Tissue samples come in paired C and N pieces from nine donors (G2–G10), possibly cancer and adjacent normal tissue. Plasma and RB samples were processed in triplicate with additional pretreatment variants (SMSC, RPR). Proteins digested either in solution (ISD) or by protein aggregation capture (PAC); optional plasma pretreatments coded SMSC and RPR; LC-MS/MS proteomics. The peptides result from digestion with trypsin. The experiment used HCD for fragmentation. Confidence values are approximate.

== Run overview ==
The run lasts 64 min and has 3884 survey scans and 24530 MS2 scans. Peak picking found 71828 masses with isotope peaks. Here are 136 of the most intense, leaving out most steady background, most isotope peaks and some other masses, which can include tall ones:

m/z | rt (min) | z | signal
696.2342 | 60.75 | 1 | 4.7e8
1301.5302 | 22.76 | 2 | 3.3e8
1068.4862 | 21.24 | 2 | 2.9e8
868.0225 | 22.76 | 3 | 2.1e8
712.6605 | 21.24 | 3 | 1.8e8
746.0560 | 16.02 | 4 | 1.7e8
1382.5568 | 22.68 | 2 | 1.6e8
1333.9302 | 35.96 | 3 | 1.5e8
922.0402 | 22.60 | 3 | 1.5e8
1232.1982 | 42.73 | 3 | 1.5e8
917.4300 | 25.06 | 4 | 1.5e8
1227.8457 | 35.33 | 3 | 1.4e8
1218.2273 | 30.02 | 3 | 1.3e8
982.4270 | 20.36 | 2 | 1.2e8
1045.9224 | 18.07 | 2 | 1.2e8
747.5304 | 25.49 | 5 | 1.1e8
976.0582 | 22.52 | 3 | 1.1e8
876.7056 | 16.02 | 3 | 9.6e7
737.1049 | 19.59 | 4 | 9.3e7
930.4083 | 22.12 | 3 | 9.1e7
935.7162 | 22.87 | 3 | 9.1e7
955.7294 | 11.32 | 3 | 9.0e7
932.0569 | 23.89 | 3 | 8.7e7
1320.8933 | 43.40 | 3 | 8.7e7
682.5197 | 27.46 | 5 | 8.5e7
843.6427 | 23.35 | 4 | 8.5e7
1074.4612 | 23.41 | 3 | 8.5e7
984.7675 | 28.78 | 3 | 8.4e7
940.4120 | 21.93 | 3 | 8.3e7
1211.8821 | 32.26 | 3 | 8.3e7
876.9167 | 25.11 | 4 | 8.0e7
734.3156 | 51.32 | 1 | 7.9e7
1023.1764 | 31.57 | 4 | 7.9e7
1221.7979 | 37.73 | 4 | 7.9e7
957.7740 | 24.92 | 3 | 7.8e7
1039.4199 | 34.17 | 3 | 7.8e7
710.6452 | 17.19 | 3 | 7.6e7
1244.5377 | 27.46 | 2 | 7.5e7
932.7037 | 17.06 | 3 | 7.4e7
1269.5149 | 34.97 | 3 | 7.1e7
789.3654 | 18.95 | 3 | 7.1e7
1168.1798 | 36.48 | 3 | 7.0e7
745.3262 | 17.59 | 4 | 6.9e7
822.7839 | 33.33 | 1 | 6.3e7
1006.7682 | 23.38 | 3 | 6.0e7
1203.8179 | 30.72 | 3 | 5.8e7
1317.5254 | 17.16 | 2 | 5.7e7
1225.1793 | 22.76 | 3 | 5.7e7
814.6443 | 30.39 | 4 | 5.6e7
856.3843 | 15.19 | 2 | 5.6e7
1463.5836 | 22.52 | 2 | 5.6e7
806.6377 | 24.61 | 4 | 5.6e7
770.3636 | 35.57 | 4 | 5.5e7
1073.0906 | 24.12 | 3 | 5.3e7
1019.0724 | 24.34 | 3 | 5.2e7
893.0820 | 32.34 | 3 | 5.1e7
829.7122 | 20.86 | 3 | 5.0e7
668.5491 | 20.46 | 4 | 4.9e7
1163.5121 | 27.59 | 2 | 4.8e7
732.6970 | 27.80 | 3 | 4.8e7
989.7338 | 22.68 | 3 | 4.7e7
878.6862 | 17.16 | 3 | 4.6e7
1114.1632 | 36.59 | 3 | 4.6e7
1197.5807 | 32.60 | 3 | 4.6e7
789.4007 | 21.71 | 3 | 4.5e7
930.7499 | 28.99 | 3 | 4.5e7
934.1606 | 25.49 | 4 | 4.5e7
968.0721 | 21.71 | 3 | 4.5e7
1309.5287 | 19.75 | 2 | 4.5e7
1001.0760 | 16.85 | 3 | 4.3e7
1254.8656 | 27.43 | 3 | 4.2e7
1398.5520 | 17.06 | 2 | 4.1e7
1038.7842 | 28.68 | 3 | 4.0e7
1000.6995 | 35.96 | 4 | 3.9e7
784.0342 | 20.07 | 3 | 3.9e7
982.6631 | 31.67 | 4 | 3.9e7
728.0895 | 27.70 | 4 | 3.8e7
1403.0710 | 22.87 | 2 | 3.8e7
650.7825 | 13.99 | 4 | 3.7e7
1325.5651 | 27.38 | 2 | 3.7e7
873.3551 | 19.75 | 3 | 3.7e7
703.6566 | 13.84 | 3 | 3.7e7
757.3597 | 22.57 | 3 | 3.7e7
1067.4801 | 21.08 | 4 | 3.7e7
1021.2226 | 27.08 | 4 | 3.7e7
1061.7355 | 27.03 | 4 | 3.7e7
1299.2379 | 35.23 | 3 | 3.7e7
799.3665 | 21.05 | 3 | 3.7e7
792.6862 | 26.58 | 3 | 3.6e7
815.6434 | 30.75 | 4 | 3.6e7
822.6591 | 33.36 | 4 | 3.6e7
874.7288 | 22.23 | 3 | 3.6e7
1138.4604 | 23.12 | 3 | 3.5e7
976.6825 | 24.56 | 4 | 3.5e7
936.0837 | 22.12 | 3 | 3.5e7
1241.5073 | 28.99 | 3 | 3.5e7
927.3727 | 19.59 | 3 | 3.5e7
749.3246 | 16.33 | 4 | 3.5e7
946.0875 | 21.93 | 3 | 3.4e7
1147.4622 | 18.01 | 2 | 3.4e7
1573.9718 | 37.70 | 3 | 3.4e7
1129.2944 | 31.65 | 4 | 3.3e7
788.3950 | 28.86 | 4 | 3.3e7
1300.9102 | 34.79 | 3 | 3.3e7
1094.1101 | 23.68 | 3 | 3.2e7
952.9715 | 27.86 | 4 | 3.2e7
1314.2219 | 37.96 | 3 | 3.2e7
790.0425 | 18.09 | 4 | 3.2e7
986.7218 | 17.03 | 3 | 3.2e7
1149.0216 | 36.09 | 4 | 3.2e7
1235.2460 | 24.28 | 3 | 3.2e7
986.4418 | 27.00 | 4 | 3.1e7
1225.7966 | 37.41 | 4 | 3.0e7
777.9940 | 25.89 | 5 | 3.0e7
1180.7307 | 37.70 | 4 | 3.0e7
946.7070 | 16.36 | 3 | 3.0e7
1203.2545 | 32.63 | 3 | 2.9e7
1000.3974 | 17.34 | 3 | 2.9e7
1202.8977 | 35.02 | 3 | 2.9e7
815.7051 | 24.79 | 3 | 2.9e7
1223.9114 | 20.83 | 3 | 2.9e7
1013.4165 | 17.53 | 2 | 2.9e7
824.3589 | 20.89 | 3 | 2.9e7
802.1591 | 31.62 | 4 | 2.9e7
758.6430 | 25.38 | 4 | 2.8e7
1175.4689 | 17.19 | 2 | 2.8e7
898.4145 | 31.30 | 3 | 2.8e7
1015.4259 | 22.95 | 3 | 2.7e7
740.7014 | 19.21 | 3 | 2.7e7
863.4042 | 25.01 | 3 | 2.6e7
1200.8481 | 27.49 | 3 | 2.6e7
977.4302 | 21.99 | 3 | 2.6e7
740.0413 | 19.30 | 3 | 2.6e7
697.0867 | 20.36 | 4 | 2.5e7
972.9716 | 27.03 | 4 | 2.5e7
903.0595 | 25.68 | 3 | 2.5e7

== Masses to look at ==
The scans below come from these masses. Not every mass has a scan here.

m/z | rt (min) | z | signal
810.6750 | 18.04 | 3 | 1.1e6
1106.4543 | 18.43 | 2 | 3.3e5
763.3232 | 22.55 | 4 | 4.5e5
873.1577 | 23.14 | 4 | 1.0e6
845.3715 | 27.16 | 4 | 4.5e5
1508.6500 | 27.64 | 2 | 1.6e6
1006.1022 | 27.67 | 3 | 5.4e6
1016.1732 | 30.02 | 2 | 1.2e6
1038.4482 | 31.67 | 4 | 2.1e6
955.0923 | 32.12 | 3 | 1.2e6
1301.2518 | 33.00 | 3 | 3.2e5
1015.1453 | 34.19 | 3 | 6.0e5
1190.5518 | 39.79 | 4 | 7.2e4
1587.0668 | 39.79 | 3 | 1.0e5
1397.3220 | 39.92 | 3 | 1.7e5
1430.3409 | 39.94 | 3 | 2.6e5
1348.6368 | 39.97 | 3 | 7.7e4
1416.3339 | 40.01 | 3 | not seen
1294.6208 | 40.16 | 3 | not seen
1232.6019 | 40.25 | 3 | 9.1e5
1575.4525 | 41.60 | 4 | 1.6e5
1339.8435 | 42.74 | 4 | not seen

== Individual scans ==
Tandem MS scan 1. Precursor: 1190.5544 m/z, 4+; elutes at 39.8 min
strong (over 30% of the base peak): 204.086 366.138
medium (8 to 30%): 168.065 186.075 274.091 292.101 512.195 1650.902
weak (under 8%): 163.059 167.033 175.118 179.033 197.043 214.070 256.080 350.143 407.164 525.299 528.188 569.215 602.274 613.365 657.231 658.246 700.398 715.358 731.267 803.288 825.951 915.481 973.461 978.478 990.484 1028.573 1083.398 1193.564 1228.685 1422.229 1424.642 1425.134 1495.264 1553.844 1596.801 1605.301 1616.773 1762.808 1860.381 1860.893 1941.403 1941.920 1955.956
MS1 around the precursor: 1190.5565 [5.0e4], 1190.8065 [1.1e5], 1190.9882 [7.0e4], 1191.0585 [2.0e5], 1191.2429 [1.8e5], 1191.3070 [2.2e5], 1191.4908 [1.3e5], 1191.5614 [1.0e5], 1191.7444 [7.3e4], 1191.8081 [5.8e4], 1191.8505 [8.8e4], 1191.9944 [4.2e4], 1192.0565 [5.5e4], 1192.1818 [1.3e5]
Leading candidate: SNYTPITNVPPEVTVLTNSPVELR, glycosylated (about 2118 Da of glycan, composition uncertain), taking the precursor as the M+1 isotope peak
Certainty: good
Marked peaks: 204.086 -> ox HexNAc; 366.138 -> ox HexHexNAc; 168.065 -> ox HexNAc-2H2O; 186.075 -> ox HexNAc-H2O; 1650.902 -> y15; 512.195 -> ox HexHexNAcFuc; 825.951 -> y15^2; 1422.229 -> Y1^2; 528.188 -> ox Hex2HexNAc; 1495.264 -> Y1+Fuc^2; 915.481 -> y8; 1028.573 -> y9; 175.118 -> y1; 525.299 -> int(PITNV); 700.398 -> y6; 613.365 -> y5; 1596.801 -> Y2+Fuc^2; 973.461 -> b9-NH3; 1228.685 -> y11; 1553.844 -> y14; 990.484 -> b9

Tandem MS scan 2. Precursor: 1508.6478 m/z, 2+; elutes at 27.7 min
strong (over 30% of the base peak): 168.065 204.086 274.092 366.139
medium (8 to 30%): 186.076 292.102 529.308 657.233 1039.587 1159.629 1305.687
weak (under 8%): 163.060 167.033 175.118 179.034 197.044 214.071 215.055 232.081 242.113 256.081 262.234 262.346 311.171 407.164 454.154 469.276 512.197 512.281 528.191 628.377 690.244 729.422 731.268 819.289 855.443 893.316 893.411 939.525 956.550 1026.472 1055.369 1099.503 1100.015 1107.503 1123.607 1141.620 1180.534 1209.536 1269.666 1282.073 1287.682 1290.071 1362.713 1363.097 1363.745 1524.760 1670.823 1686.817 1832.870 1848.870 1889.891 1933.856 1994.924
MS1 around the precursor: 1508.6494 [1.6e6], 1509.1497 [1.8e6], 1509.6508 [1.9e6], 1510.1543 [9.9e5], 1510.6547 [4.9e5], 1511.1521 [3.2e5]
Leading candidate: N[Glycan:HexNAc4Hex5Fuc1NeuAc1]LTVPGSLR
Certainty: good
Marked peaks: 366.139 -> ox HexHexNAc; 204.086 -> ox HexNAc; 168.065 -> ox HexNAc-2H2O; 274.092 -> ox NeuAc-H2O; 186.076 -> ox HexNAc-H2O; 1305.687 -> Y1+Fuc; 657.233 -> ox HexHexNAcNeuAc; 1159.629 -> Y1; 292.102 -> ox NeuAc; 529.308 -> y5; 528.191 -> ox Hex2HexNAc; 512.281 -> y5-NH3; 512.197 -> ox HexHexNAcFuc; 1686.817 -> Y4; 956.550 -> Y0; 1524.760 -> Y3; 175.118 -> y1; 1362.713 -> Y2; 1848.870 -> Y5; 628.377 -> y6; 311.171 -> b3-H2O; 729.422 -> y7; 242.113 -> int(PGS)

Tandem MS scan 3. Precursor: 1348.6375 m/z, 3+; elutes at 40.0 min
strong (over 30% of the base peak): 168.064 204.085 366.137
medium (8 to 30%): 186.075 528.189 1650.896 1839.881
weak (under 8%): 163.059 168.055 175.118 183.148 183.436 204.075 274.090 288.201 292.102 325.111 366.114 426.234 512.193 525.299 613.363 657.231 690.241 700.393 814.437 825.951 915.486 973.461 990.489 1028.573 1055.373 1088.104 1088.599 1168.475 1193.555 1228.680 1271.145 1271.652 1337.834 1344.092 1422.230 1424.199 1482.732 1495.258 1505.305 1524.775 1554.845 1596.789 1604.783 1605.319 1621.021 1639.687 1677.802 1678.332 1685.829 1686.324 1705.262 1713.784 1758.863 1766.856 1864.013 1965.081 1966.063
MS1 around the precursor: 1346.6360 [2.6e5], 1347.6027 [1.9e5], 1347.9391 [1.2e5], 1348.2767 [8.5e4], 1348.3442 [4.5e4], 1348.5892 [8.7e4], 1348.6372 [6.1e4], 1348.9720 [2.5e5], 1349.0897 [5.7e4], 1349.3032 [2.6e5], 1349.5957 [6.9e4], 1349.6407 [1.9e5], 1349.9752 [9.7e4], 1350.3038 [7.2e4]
Leading candidate: SNYTPITNVPPEVTVLTNSPVELR, glycosylated (about 1404 Da of glycan, composition uncertain)
Certainty: good
Marked peaks: 204.085 -> ox HexNAc; 366.137 -> ox HexHexNAc; 168.064 -> ox HexNAc-2H2O; 1650.896 -> y15; 186.075 -> ox HexNAc-H2O; 528.189 -> ox Hex2HexNAc; 1766.856 -> Y5^2; 1686.324 -> Y4^2 iso1; 825.951 -> y15^2; 1495.258 -> Y1+Fuc^2; 1422.230 -> Y1^2; 512.193 -> ox HexHexNAcFuc; 1685.829 -> Y4^2; 990.489 -> b9; 1028.573 -> y9; 973.461 -> b9-NH3; 613.363 -> y5; 525.299 -> int(PITNV); 1088.599 -> y20^2 iso1; 175.118 -> y1; 915.486 -> y8; 288.201 -> y2; 1228.680 -> y11; 426.234 -> int(PITN); 1965.081 -> y18; 814.437 -> y7; 1596.789 -> Y2+Fuc^2; 1864.013 -> y17; 1088.104 -> y20^2; 700.393 -> y6; 1604.783 -> Y3^2

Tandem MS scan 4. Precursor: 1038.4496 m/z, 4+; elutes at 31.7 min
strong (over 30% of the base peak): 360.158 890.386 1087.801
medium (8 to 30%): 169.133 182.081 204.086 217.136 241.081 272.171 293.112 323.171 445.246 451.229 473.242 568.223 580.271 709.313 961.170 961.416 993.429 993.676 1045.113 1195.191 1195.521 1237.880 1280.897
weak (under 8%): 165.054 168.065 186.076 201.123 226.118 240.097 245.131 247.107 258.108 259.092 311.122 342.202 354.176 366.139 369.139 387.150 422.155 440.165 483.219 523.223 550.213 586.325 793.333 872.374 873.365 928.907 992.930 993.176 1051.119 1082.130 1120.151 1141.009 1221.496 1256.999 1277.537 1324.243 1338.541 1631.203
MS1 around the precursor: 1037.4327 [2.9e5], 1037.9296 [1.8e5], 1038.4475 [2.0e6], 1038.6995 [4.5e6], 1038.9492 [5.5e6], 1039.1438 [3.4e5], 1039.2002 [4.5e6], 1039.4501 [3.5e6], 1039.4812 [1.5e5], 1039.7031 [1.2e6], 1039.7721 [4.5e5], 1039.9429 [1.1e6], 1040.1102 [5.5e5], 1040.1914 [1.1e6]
Leading candidate: LMDILYASEEHEGHTEEPEAEEQAHEQQPPQQEEY
Certainty: good
Marked peaks: 1087.801 -> b28^3; 890.386 -> y7; 360.158 -> b3; 1195.521 -> b31^3 iso1; 293.112 -> y2-H2O; 709.313 -> int(PPQQEE); 182.081 -> y1; 217.136 -> a2; 580.271 -> int(PPQQE); 323.171 -> int(QPP); 473.242 -> b4; 451.229 -> int(QQPP); 1195.191 -> b31^3; 1045.113 -> b27^3; 1237.880 -> b32^3; 568.223 -> y4; 445.246 -> a4; 241.081 -> int(EE-H2O); 1280.897 -> b33^3; 1631.203 -> b28^2; 240.097 -> int(EQ-H2O); 245.131 -> b2; 226.118 -> int(QP); 258.108 -> int(EQ); 354.176 -> int(QQP); 440.165 -> y3; 259.092 -> int(EE); 793.333 -> y6; 387.150 -> int(EEQ); 311.122 -> y2; 342.202 -> int(DIL); 586.325 -> b5; 873.365 -> y7-NH3; 523.223 -> int(HEQQ); 1120.151 -> b29^3; 992.930 -> b17^2; 872.374 -> y7-H2O; 422.155 -> y3-H2O; 369.139 -> int(EEQ-H2O); 550.213 -> y4-H2O; 483.219 -> int(EQQP)

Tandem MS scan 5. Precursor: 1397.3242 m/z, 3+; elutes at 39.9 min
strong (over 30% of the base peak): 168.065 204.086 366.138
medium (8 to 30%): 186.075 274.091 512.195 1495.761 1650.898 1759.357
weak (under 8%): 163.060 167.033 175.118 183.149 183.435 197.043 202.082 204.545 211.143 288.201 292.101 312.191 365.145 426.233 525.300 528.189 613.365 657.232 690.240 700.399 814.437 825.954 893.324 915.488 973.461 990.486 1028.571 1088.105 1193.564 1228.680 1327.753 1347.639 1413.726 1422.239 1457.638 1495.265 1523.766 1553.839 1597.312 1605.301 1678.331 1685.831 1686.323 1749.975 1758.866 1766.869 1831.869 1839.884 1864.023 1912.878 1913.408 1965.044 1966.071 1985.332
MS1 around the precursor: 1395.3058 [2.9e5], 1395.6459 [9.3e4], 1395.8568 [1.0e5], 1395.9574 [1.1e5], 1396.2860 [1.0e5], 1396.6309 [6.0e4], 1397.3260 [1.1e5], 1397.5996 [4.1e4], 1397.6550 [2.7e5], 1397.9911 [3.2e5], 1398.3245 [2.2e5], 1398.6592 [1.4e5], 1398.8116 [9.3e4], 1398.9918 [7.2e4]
Leading candidate: SNYTPITNVPPEVTVLTNSPVELR, glycosylated (about 1550 Da of glycan, composition uncertain)
Certainty: good
Marked peaks: 204.086 -> ox HexNAc; 366.138 -> ox HexHexNAc; 168.065 -> ox HexNAc-2H2O; 186.075 -> ox HexNAc-H2O; 1650.898 -> y15; 512.195 -> ox HexHexNAcFuc; 1495.761 -> Y1+Fuc^2 iso1; 528.189 -> ox Hex2HexNAc; 1686.323 -> Y4^2 iso1; 825.954 -> y15^2; 1422.239 -> Y1^2; 525.300 -> int(PITNV); 1766.869 -> Y5^2; 1495.265 -> Y1+Fuc^2; 1028.571 -> y9; 990.486 -> b9; 1553.839 -> y14; 1228.680 -> y11; 973.461 -> b9-NH3; 175.118 -> y1; 1685.831 -> Y4^2; 288.201 -> y2; 915.488 -> y8; 700.399 -> y6; 814.437 -> y7; 1864.023 -> y17; 1088.105 -> y20^2; 426.233 -> int(PITN); 1965.044 -> y18; 1749.975 -> y16; 183.149 -> int(PI-CO); 1327.753 -> y12; 312.191 -> int(TPI); 613.365 -> y5; 202.082 -> b2; 365.145 -> b3; 211.143 -> int(PI); 1523.766 -> Y2^2

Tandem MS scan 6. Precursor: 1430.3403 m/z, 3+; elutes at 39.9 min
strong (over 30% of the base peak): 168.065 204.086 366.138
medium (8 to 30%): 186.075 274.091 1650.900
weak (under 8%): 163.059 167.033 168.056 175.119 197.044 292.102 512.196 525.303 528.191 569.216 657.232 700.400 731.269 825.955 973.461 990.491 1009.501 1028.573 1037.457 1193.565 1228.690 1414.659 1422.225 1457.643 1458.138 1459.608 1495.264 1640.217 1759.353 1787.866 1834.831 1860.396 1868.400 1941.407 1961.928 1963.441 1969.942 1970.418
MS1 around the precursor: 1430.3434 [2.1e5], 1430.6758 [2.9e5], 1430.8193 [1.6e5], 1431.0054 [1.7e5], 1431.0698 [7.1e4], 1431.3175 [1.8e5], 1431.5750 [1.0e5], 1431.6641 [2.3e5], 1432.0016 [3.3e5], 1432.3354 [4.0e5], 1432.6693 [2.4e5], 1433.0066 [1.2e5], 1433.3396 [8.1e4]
Leading candidate: SNYTPITNVPPEVTVLTNSPVELR with an N-glycan of about 1648 Da, composition not settled, taking the precursor as the M+1 isotope peak
Certainty: good
Marked peaks: 204.086 -> ox HexNAc; 366.138 -> ox HexHexNAc; 168.065 -> ox HexNAc-2H2O; 186.075 -> ox HexNAc-H2O; 1650.900 -> y15; 528.191 -> ox Hex2HexNAc; 512.196 -> ox HexHexNAcFuc; 1495.264 -> Y1+Fuc^2; 825.955 -> y15^2; 525.303 -> int(PITNV); 973.461 -> b9-NH3; 1028.573 -> y9; 1228.690 -> y11; 1422.225 -> Y1^2; 175.119 -> y1; 990.491 -> b9; 700.400 -> y6

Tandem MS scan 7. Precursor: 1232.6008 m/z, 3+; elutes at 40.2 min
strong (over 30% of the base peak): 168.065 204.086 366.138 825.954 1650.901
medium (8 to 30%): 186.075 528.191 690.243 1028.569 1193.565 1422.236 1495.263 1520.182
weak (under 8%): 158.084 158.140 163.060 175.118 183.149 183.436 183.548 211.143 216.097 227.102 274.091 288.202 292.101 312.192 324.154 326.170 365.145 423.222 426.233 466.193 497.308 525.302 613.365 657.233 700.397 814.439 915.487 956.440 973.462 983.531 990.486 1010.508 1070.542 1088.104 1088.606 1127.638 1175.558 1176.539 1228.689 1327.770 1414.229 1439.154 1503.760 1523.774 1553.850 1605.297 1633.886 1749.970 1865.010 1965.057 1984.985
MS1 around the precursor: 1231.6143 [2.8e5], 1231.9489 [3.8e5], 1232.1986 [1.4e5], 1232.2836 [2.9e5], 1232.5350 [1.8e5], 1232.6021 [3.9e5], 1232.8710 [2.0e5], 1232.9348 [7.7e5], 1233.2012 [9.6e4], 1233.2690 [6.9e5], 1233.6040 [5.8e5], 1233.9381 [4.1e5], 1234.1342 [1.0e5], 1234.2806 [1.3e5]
Leading candidate: SNYTPITNVPPEVTVLTNSPVELR with an N-glycan of about 1054 Da, composition not settled, taking the precursor as the M+1 isotope peak
Certainty: good
Marked peaks: 204.086 -> ox HexNAc; 1650.901 -> y15; 168.065 -> ox HexNAc-2H2O; 366.138 -> ox HexHexNAc; 825.954 -> y15^2; 1422.236 -> Y1^2; 186.075 -> ox HexNAc-H2O; 528.191 -> ox Hex2HexNAc; 1028.569 -> y9; 525.302 -> int(PITNV); 915.487 -> y8; 990.486 -> b9; 1228.689 -> y11; 973.462 -> b9-NH3; 613.365 -> y5; 700.397 -> y6; 288.202 -> y2; 1553.850 -> y14; 1088.606 -> y20^2 iso1; 426.233 -> int(PITN); 814.439 -> y7; 175.118 -> y1; 1127.638 -> y10; 183.149 -> int(PI-CO); 1633.886 -> y15-NH3; 365.145 -> b3; 1088.104 -> y20^2; 423.222 -> int(VPPE); 1523.774 -> Y2^2; 1965.057 -> y18; 324.154 -> int(PPE); 466.193 -> b4; 216.097 -> int(TN); 227.102 -> int(PE); 1749.970 -> y16; 326.170 -> int(PEV); 312.192 -> int(TPI); 211.143 -> int(PI)

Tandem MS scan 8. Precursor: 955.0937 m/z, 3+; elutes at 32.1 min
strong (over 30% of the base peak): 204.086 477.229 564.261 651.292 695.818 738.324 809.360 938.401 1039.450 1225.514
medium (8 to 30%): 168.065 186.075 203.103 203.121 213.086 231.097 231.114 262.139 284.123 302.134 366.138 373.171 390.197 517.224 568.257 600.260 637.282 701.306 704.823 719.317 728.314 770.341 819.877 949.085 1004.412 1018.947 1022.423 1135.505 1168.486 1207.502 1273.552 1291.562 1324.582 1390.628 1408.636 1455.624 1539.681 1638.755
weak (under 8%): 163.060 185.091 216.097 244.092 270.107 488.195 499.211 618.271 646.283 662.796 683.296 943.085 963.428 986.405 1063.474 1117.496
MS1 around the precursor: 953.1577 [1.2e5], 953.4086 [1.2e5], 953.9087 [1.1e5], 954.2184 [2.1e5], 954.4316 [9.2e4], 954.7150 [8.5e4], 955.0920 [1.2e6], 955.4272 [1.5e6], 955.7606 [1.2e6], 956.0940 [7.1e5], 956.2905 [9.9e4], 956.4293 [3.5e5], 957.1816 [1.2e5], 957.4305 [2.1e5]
Leading candidate: ETASQTTSSEISSVMVGETEASSSSQDK
Certainty: firm
Marked peaks: 1225.514 -> y12; 738.324 -> y7; 809.360 -> y8; 651.292 -> y6; 1039.450 -> y10; 477.229 -> y4; 564.261 -> y5; 938.401 -> y9; 1324.582 -> y13; 1455.624 -> y14; 1168.486 -> y11; 262.139 -> y2; 1022.423 -> b10; 1135.505 -> b11; 213.086 -> b2-H2O; 949.085 -> precursor-H2O^3; 1390.628 -> b14-H2O; 1004.412 -> b10-H2O; 231.097 -> b2; 1207.502 -> y12-H2O; 1291.562 -> b13-H2O; 600.260 -> b6-H2O; 390.197 -> y3; 1408.636 -> b14; 203.121 -> int(VM-CO); 1539.681 -> b15; 302.134 -> b3; 284.123 -> b3-H2O; 1638.755 -> b16; 719.317 -> b7; 517.224 -> b5; 701.306 -> b7-H2O; 231.114 -> int(VM); 728.314 -> y14^2; 373.171 -> y3-NH3; 203.103 -> a2; 244.092 -> int(QD); 499.211 -> b5-H2O; 618.271 -> b6; 662.796 -> y13^2; 1117.496 -> b11-H2O; 216.097 -> int(SQ)

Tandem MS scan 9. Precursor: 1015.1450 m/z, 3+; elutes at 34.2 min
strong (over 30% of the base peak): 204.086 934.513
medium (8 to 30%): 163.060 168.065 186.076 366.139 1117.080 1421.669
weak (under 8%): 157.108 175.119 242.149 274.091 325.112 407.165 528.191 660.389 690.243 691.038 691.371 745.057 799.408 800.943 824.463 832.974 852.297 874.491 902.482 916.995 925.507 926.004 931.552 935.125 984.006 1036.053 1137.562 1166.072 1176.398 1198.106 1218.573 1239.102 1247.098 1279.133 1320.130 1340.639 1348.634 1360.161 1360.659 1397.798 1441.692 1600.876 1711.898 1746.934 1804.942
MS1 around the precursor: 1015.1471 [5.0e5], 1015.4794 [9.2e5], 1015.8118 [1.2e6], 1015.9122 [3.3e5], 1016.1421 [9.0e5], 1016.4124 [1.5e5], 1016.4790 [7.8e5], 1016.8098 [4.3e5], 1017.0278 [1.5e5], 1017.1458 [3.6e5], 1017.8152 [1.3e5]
Leading candidate: not identified

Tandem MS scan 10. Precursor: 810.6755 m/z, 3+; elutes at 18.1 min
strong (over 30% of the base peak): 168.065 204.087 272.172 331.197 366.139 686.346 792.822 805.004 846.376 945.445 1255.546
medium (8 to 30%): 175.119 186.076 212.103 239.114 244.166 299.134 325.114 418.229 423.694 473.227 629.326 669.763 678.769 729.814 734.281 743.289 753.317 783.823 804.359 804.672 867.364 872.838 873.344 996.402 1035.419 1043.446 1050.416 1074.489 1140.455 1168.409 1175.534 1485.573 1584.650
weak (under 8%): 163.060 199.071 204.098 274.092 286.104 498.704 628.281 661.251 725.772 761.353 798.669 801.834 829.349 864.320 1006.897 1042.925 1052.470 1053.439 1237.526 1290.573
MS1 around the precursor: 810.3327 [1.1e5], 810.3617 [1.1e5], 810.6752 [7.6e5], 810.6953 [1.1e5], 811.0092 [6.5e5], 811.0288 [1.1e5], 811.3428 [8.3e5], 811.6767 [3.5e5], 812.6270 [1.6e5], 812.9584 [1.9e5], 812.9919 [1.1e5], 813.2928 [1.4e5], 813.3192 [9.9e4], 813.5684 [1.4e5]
Leading candidate: HTPNTSDNEGSDTEVC[Carbamidomethyl]GPNSPSK
Certainty: firm
Marked peaks: 846.376 -> y8; 686.346 -> y7; 805.004 -> precursor-NH3^3; 331.197 -> y3; 945.445 -> y9; 792.822 -> b15^2; 743.289 -> b14^2; 804.672 -> precursor-H2O^3; 239.114 -> b2; 423.694 -> y8^2; 1074.489 -> y10; 629.326 -> y6; 734.281 -> b14-H2O^2; 996.402 -> b9; 678.769 -> b13^2; 1050.416 -> b20^2; 418.229 -> y4; 473.227 -> y9^2; 873.344 -> b16^2 iso1; 753.317 -> b7; 783.823 -> b15-H2O^2; 1485.573 -> b14; 1584.650 -> b15; 669.763 -> b13-H2O^2; 1140.455 -> b11; 872.838 -> b16^2; 299.134 -> int(PNS); 867.364 -> b8; 1175.534 -> y11; 1035.419 -> b10-H2O; 212.103 -> int(PN); 498.704 -> b9^2; 864.320 -> b16-NH3^2; 1006.897 -> b19^2; 1290.573 -> y12; 829.349 -> y8-NH3

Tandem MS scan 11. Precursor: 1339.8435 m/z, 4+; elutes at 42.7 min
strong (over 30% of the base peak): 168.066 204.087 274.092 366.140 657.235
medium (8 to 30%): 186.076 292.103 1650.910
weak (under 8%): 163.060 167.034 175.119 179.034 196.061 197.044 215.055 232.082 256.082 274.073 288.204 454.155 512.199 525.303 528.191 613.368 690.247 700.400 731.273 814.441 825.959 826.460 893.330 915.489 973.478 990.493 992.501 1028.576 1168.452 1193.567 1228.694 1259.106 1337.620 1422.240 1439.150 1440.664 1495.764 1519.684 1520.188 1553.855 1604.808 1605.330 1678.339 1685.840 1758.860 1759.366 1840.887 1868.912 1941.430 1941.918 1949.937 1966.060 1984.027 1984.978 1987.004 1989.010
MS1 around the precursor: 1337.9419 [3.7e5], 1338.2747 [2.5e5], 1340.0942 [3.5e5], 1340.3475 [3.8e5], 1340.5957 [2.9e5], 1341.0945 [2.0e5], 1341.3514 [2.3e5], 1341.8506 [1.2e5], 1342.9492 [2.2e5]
Leading candidate: SN[Glycan:HexNAc5Hex6Fuc1NeuAc2]YTPITNVPPEVTVLTNSPVELR
Certainty: good
Marked peaks: 204.087 -> ox HexNAc; 366.140 -> ox HexHexNAc; 168.066 -> ox HexNAc-2H2O; 274.092 -> ox NeuAc-H2O; 657.235 -> ox HexHexNAcNeuAc; 186.076 -> ox HexNAc-H2O; 292.103 -> ox NeuAc; 1650.910 -> y15; 826.460 -> y15^2 iso1; 825.959 -> y15^2; 528.191 -> ox Hex2HexNAc; 1422.240 -> Y1^2; 512.199 -> ox HexHexNAcFuc; 1028.576 -> y9; 814.441 -> y7; 1553.855 -> y14; 990.493 -> b9; 915.489 -> y8; 175.119 -> y1; 700.400 -> y6; 525.303 -> int(PITNV); 1228.694 -> y11; 1685.840 -> Y4^2; 1604.808 -> Y3^2; 288.204 -> y2; 613.368 -> y5

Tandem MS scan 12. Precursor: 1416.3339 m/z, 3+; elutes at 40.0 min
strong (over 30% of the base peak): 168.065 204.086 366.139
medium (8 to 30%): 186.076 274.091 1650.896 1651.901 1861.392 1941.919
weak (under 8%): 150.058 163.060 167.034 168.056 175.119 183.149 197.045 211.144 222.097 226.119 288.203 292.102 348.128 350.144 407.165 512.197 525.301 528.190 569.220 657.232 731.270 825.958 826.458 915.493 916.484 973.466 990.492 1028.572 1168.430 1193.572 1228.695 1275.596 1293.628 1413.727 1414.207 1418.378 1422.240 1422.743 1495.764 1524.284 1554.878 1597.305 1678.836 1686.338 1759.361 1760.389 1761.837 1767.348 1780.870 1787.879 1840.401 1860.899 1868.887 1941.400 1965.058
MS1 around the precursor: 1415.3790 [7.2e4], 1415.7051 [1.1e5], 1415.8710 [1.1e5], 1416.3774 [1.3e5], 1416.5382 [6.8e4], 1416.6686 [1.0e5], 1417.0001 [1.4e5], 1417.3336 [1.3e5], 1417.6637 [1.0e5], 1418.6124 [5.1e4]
Leading candidate: unidentified

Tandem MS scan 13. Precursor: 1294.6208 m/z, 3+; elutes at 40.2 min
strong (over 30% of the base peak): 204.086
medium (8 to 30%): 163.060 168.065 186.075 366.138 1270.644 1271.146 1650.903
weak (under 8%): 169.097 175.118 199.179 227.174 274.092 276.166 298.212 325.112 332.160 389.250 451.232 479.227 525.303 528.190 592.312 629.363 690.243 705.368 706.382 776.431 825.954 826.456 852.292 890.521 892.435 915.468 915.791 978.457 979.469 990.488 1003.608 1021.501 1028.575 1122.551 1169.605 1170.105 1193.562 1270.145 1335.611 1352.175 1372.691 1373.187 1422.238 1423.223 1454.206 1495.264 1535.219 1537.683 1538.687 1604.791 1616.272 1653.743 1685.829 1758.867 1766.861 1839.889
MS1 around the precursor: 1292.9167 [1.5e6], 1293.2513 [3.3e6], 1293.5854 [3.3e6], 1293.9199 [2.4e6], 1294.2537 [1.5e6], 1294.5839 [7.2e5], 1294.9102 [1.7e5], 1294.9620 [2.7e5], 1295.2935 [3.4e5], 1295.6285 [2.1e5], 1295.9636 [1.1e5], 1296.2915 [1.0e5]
Leading candidate: none found

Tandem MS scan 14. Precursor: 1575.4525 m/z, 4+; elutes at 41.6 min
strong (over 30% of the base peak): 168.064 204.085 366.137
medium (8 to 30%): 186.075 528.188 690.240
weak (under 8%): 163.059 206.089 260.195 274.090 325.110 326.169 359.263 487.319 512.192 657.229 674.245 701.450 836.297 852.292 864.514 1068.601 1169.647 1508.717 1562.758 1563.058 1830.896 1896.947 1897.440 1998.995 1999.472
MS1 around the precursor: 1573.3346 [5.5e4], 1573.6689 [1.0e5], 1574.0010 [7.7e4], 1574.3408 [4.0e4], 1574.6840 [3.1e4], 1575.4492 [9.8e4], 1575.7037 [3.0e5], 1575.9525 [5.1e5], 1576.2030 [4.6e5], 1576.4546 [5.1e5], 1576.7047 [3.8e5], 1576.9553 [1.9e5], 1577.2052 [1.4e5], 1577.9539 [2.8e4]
Leading candidate: unassigned

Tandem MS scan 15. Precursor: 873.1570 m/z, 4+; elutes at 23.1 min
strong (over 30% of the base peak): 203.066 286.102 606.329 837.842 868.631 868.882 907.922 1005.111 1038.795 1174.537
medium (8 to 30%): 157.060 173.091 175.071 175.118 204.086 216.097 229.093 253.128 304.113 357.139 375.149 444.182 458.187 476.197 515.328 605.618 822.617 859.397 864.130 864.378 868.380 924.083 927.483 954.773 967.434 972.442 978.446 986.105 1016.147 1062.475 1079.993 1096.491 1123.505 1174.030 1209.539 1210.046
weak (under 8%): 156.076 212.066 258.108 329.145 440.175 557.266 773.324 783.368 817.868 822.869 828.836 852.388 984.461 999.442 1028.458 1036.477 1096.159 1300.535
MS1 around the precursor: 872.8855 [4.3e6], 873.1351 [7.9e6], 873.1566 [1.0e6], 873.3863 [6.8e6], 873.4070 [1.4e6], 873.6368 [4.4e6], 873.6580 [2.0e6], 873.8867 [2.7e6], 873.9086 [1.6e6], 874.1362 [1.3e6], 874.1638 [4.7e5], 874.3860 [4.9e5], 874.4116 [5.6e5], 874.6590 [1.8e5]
Leading candidate: NNSQIASGQNQPQAAAGSHQLSMGQPHNAAGPSPH
Certainty: tentative
Marked peaks: 1174.537 -> y24^2; 229.093 -> b2; 253.128 -> y2; 967.434 -> y10-NH3; 954.773 -> y29^3; 1016.147 -> y31^3; 444.182 -> b4; 978.446 -> y30^3; 557.266 -> b5; 984.461 -> y10; 783.368 -> y24^3; 156.076 -> y1; 212.066 -> b2-NH3

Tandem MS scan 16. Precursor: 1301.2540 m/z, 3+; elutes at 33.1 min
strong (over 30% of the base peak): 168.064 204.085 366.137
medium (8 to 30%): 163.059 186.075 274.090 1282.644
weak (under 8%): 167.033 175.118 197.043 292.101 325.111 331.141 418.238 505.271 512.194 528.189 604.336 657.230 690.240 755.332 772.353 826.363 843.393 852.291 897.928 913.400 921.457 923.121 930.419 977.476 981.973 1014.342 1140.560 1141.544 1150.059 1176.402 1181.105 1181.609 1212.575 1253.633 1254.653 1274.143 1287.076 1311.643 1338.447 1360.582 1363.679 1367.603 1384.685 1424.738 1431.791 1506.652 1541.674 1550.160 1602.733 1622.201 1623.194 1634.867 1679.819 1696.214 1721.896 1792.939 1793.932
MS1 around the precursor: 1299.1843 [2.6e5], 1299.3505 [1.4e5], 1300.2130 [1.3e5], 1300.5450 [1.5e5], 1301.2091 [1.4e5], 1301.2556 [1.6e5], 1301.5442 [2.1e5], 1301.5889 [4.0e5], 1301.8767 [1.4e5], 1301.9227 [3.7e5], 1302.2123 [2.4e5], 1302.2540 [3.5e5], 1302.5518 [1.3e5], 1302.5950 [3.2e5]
Leading candidate: VTNSNANAASPLIVAGYNVSGSVR plus an N-glycan near 1541 Da; its composition is open
Certainty: good
Marked peaks: 204.085 -> ox HexNAc; 366.137 -> ox HexHexNAc; 168.064 -> ox HexNAc-2H2O; 186.075 -> ox HexNAc-H2O; 1282.644 -> Y1^2; 528.189 -> ox Hex2HexNAc; 505.271 -> y5; 175.118 -> y1; 1181.609 -> Y0^2 iso1; 930.419 -> b10; 772.353 -> b8; 418.238 -> y4; 826.363 -> b9-NH3; 755.332 -> b8-NH3; 923.121 -> Y2^3; 843.393 -> b9; 1253.633 -> b13; 604.336 -> y6; 1140.560 -> b12; 1431.791 -> y14; 913.400 -> b10-NH3; 1181.105 -> Y0^2

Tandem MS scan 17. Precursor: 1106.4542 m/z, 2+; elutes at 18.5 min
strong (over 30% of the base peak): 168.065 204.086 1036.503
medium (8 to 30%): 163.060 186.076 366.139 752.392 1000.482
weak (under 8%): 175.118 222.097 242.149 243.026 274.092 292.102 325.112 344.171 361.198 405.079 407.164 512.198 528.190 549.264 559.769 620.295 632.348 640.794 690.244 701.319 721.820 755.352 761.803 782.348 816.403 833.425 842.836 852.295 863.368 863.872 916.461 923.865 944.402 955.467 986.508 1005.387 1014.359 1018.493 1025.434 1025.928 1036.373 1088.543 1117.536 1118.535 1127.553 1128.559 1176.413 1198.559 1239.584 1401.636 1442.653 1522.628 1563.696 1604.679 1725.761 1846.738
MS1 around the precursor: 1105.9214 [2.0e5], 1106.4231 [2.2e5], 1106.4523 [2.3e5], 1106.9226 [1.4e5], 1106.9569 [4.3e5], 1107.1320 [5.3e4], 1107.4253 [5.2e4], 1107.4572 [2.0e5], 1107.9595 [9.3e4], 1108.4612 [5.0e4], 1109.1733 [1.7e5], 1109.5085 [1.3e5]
Leading candidate: NSTAVWR plus an N-glycan near 1378 Da; its composition is open
Certainty: good
Marked peaks: 204.086 -> ox HexNAc; 1036.503 -> Y1; 168.065 -> ox HexNAc-2H2O; 366.139 -> ox HexHexNAc; 186.076 -> ox HexNAc-H2O; 1239.584 -> Y2; 833.425 -> Y0; 528.190 -> ox Hex2HexNAc; 620.295 -> Y2^2; 782.348 -> Y4^2; 701.319 -> Y3^2; 175.118 -> y1; 1401.636 -> Y3; 863.872 -> Y5^2 iso1; 863.368 -> Y5^2; 632.348 -> y5; 1563.696 -> Y4; 1725.761 -> Y5; 344.171 -> y2-NH3; 361.198 -> y2

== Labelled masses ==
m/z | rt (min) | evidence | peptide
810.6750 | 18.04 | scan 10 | HTPNTSDNEGSDTEVC[Carbamidomethyl]GPNSPSK
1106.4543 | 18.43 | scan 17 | NSTAVWR plus an N-glycan near 1378 Da; its composition is open
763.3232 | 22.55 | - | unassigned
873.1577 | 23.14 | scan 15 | NNSQIASGQNQPQAAAGSHQLSMGQPHNAAGPSPH (uncertain)
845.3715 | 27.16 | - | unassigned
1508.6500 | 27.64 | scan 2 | N[Glycan:HexNAc4Hex5Fuc1NeuAc1]LTVPGSLR
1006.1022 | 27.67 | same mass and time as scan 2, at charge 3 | N[Glycan:HexNAc4Hex5Fuc1NeuAc1]LTVPGSLR
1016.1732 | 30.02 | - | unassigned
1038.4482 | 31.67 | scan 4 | LMDILYASEEHEGHTEEPEAEEQAHEQQPPQQEEY
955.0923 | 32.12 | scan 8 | ETASQTTSSEISSVMVGETEASSSSQDK
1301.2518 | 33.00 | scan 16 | VTNSNANAASPLIVAGYNVSGSVR, glycosylated (about 1541 Da of glycan, composition uncertain)
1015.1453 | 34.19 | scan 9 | unassigned
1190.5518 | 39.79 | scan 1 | SNYTPITNVPPEVTVLTNSPVELR carrying about 2118 Da of N-glycan of unsettled composition, taking the precursor as the M+1 isotope peak
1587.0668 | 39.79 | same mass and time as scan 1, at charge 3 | SNYTPITNVPPEVTVLTNSPVELR, glycosylated (about 2118 Da of glycan, composition uncertain), taking the precursor as the M+1 isotope peak
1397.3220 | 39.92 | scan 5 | SNYTPITNVPPEVTVLTNSPVELR with an N-glycan of about 1550 Da, composition not settled
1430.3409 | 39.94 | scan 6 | SNYTPITNVPPEVTVLTNSPVELR plus an N-glycan near 1648 Da; its composition is open, taking the precursor as the M+1 isotope peak
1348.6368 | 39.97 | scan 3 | SNYTPITNVPPEVTVLTNSPVELR carrying about 1404 Da of N-glycan of unsettled composition
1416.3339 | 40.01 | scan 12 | unassigned
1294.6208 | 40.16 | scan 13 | unassigned
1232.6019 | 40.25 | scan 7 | SNYTPITNVPPEVTVLTNSPVELR, glycosylated (about 1054 Da of glycan, composition uncertain), taking the precursor as the M+1 isotope peak
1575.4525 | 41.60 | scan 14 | unassigned
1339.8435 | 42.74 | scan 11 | SN[Glycan:HexNAc5Hex6Fuc1NeuAc2]YTPITNVPPEVTVLTNSPVELR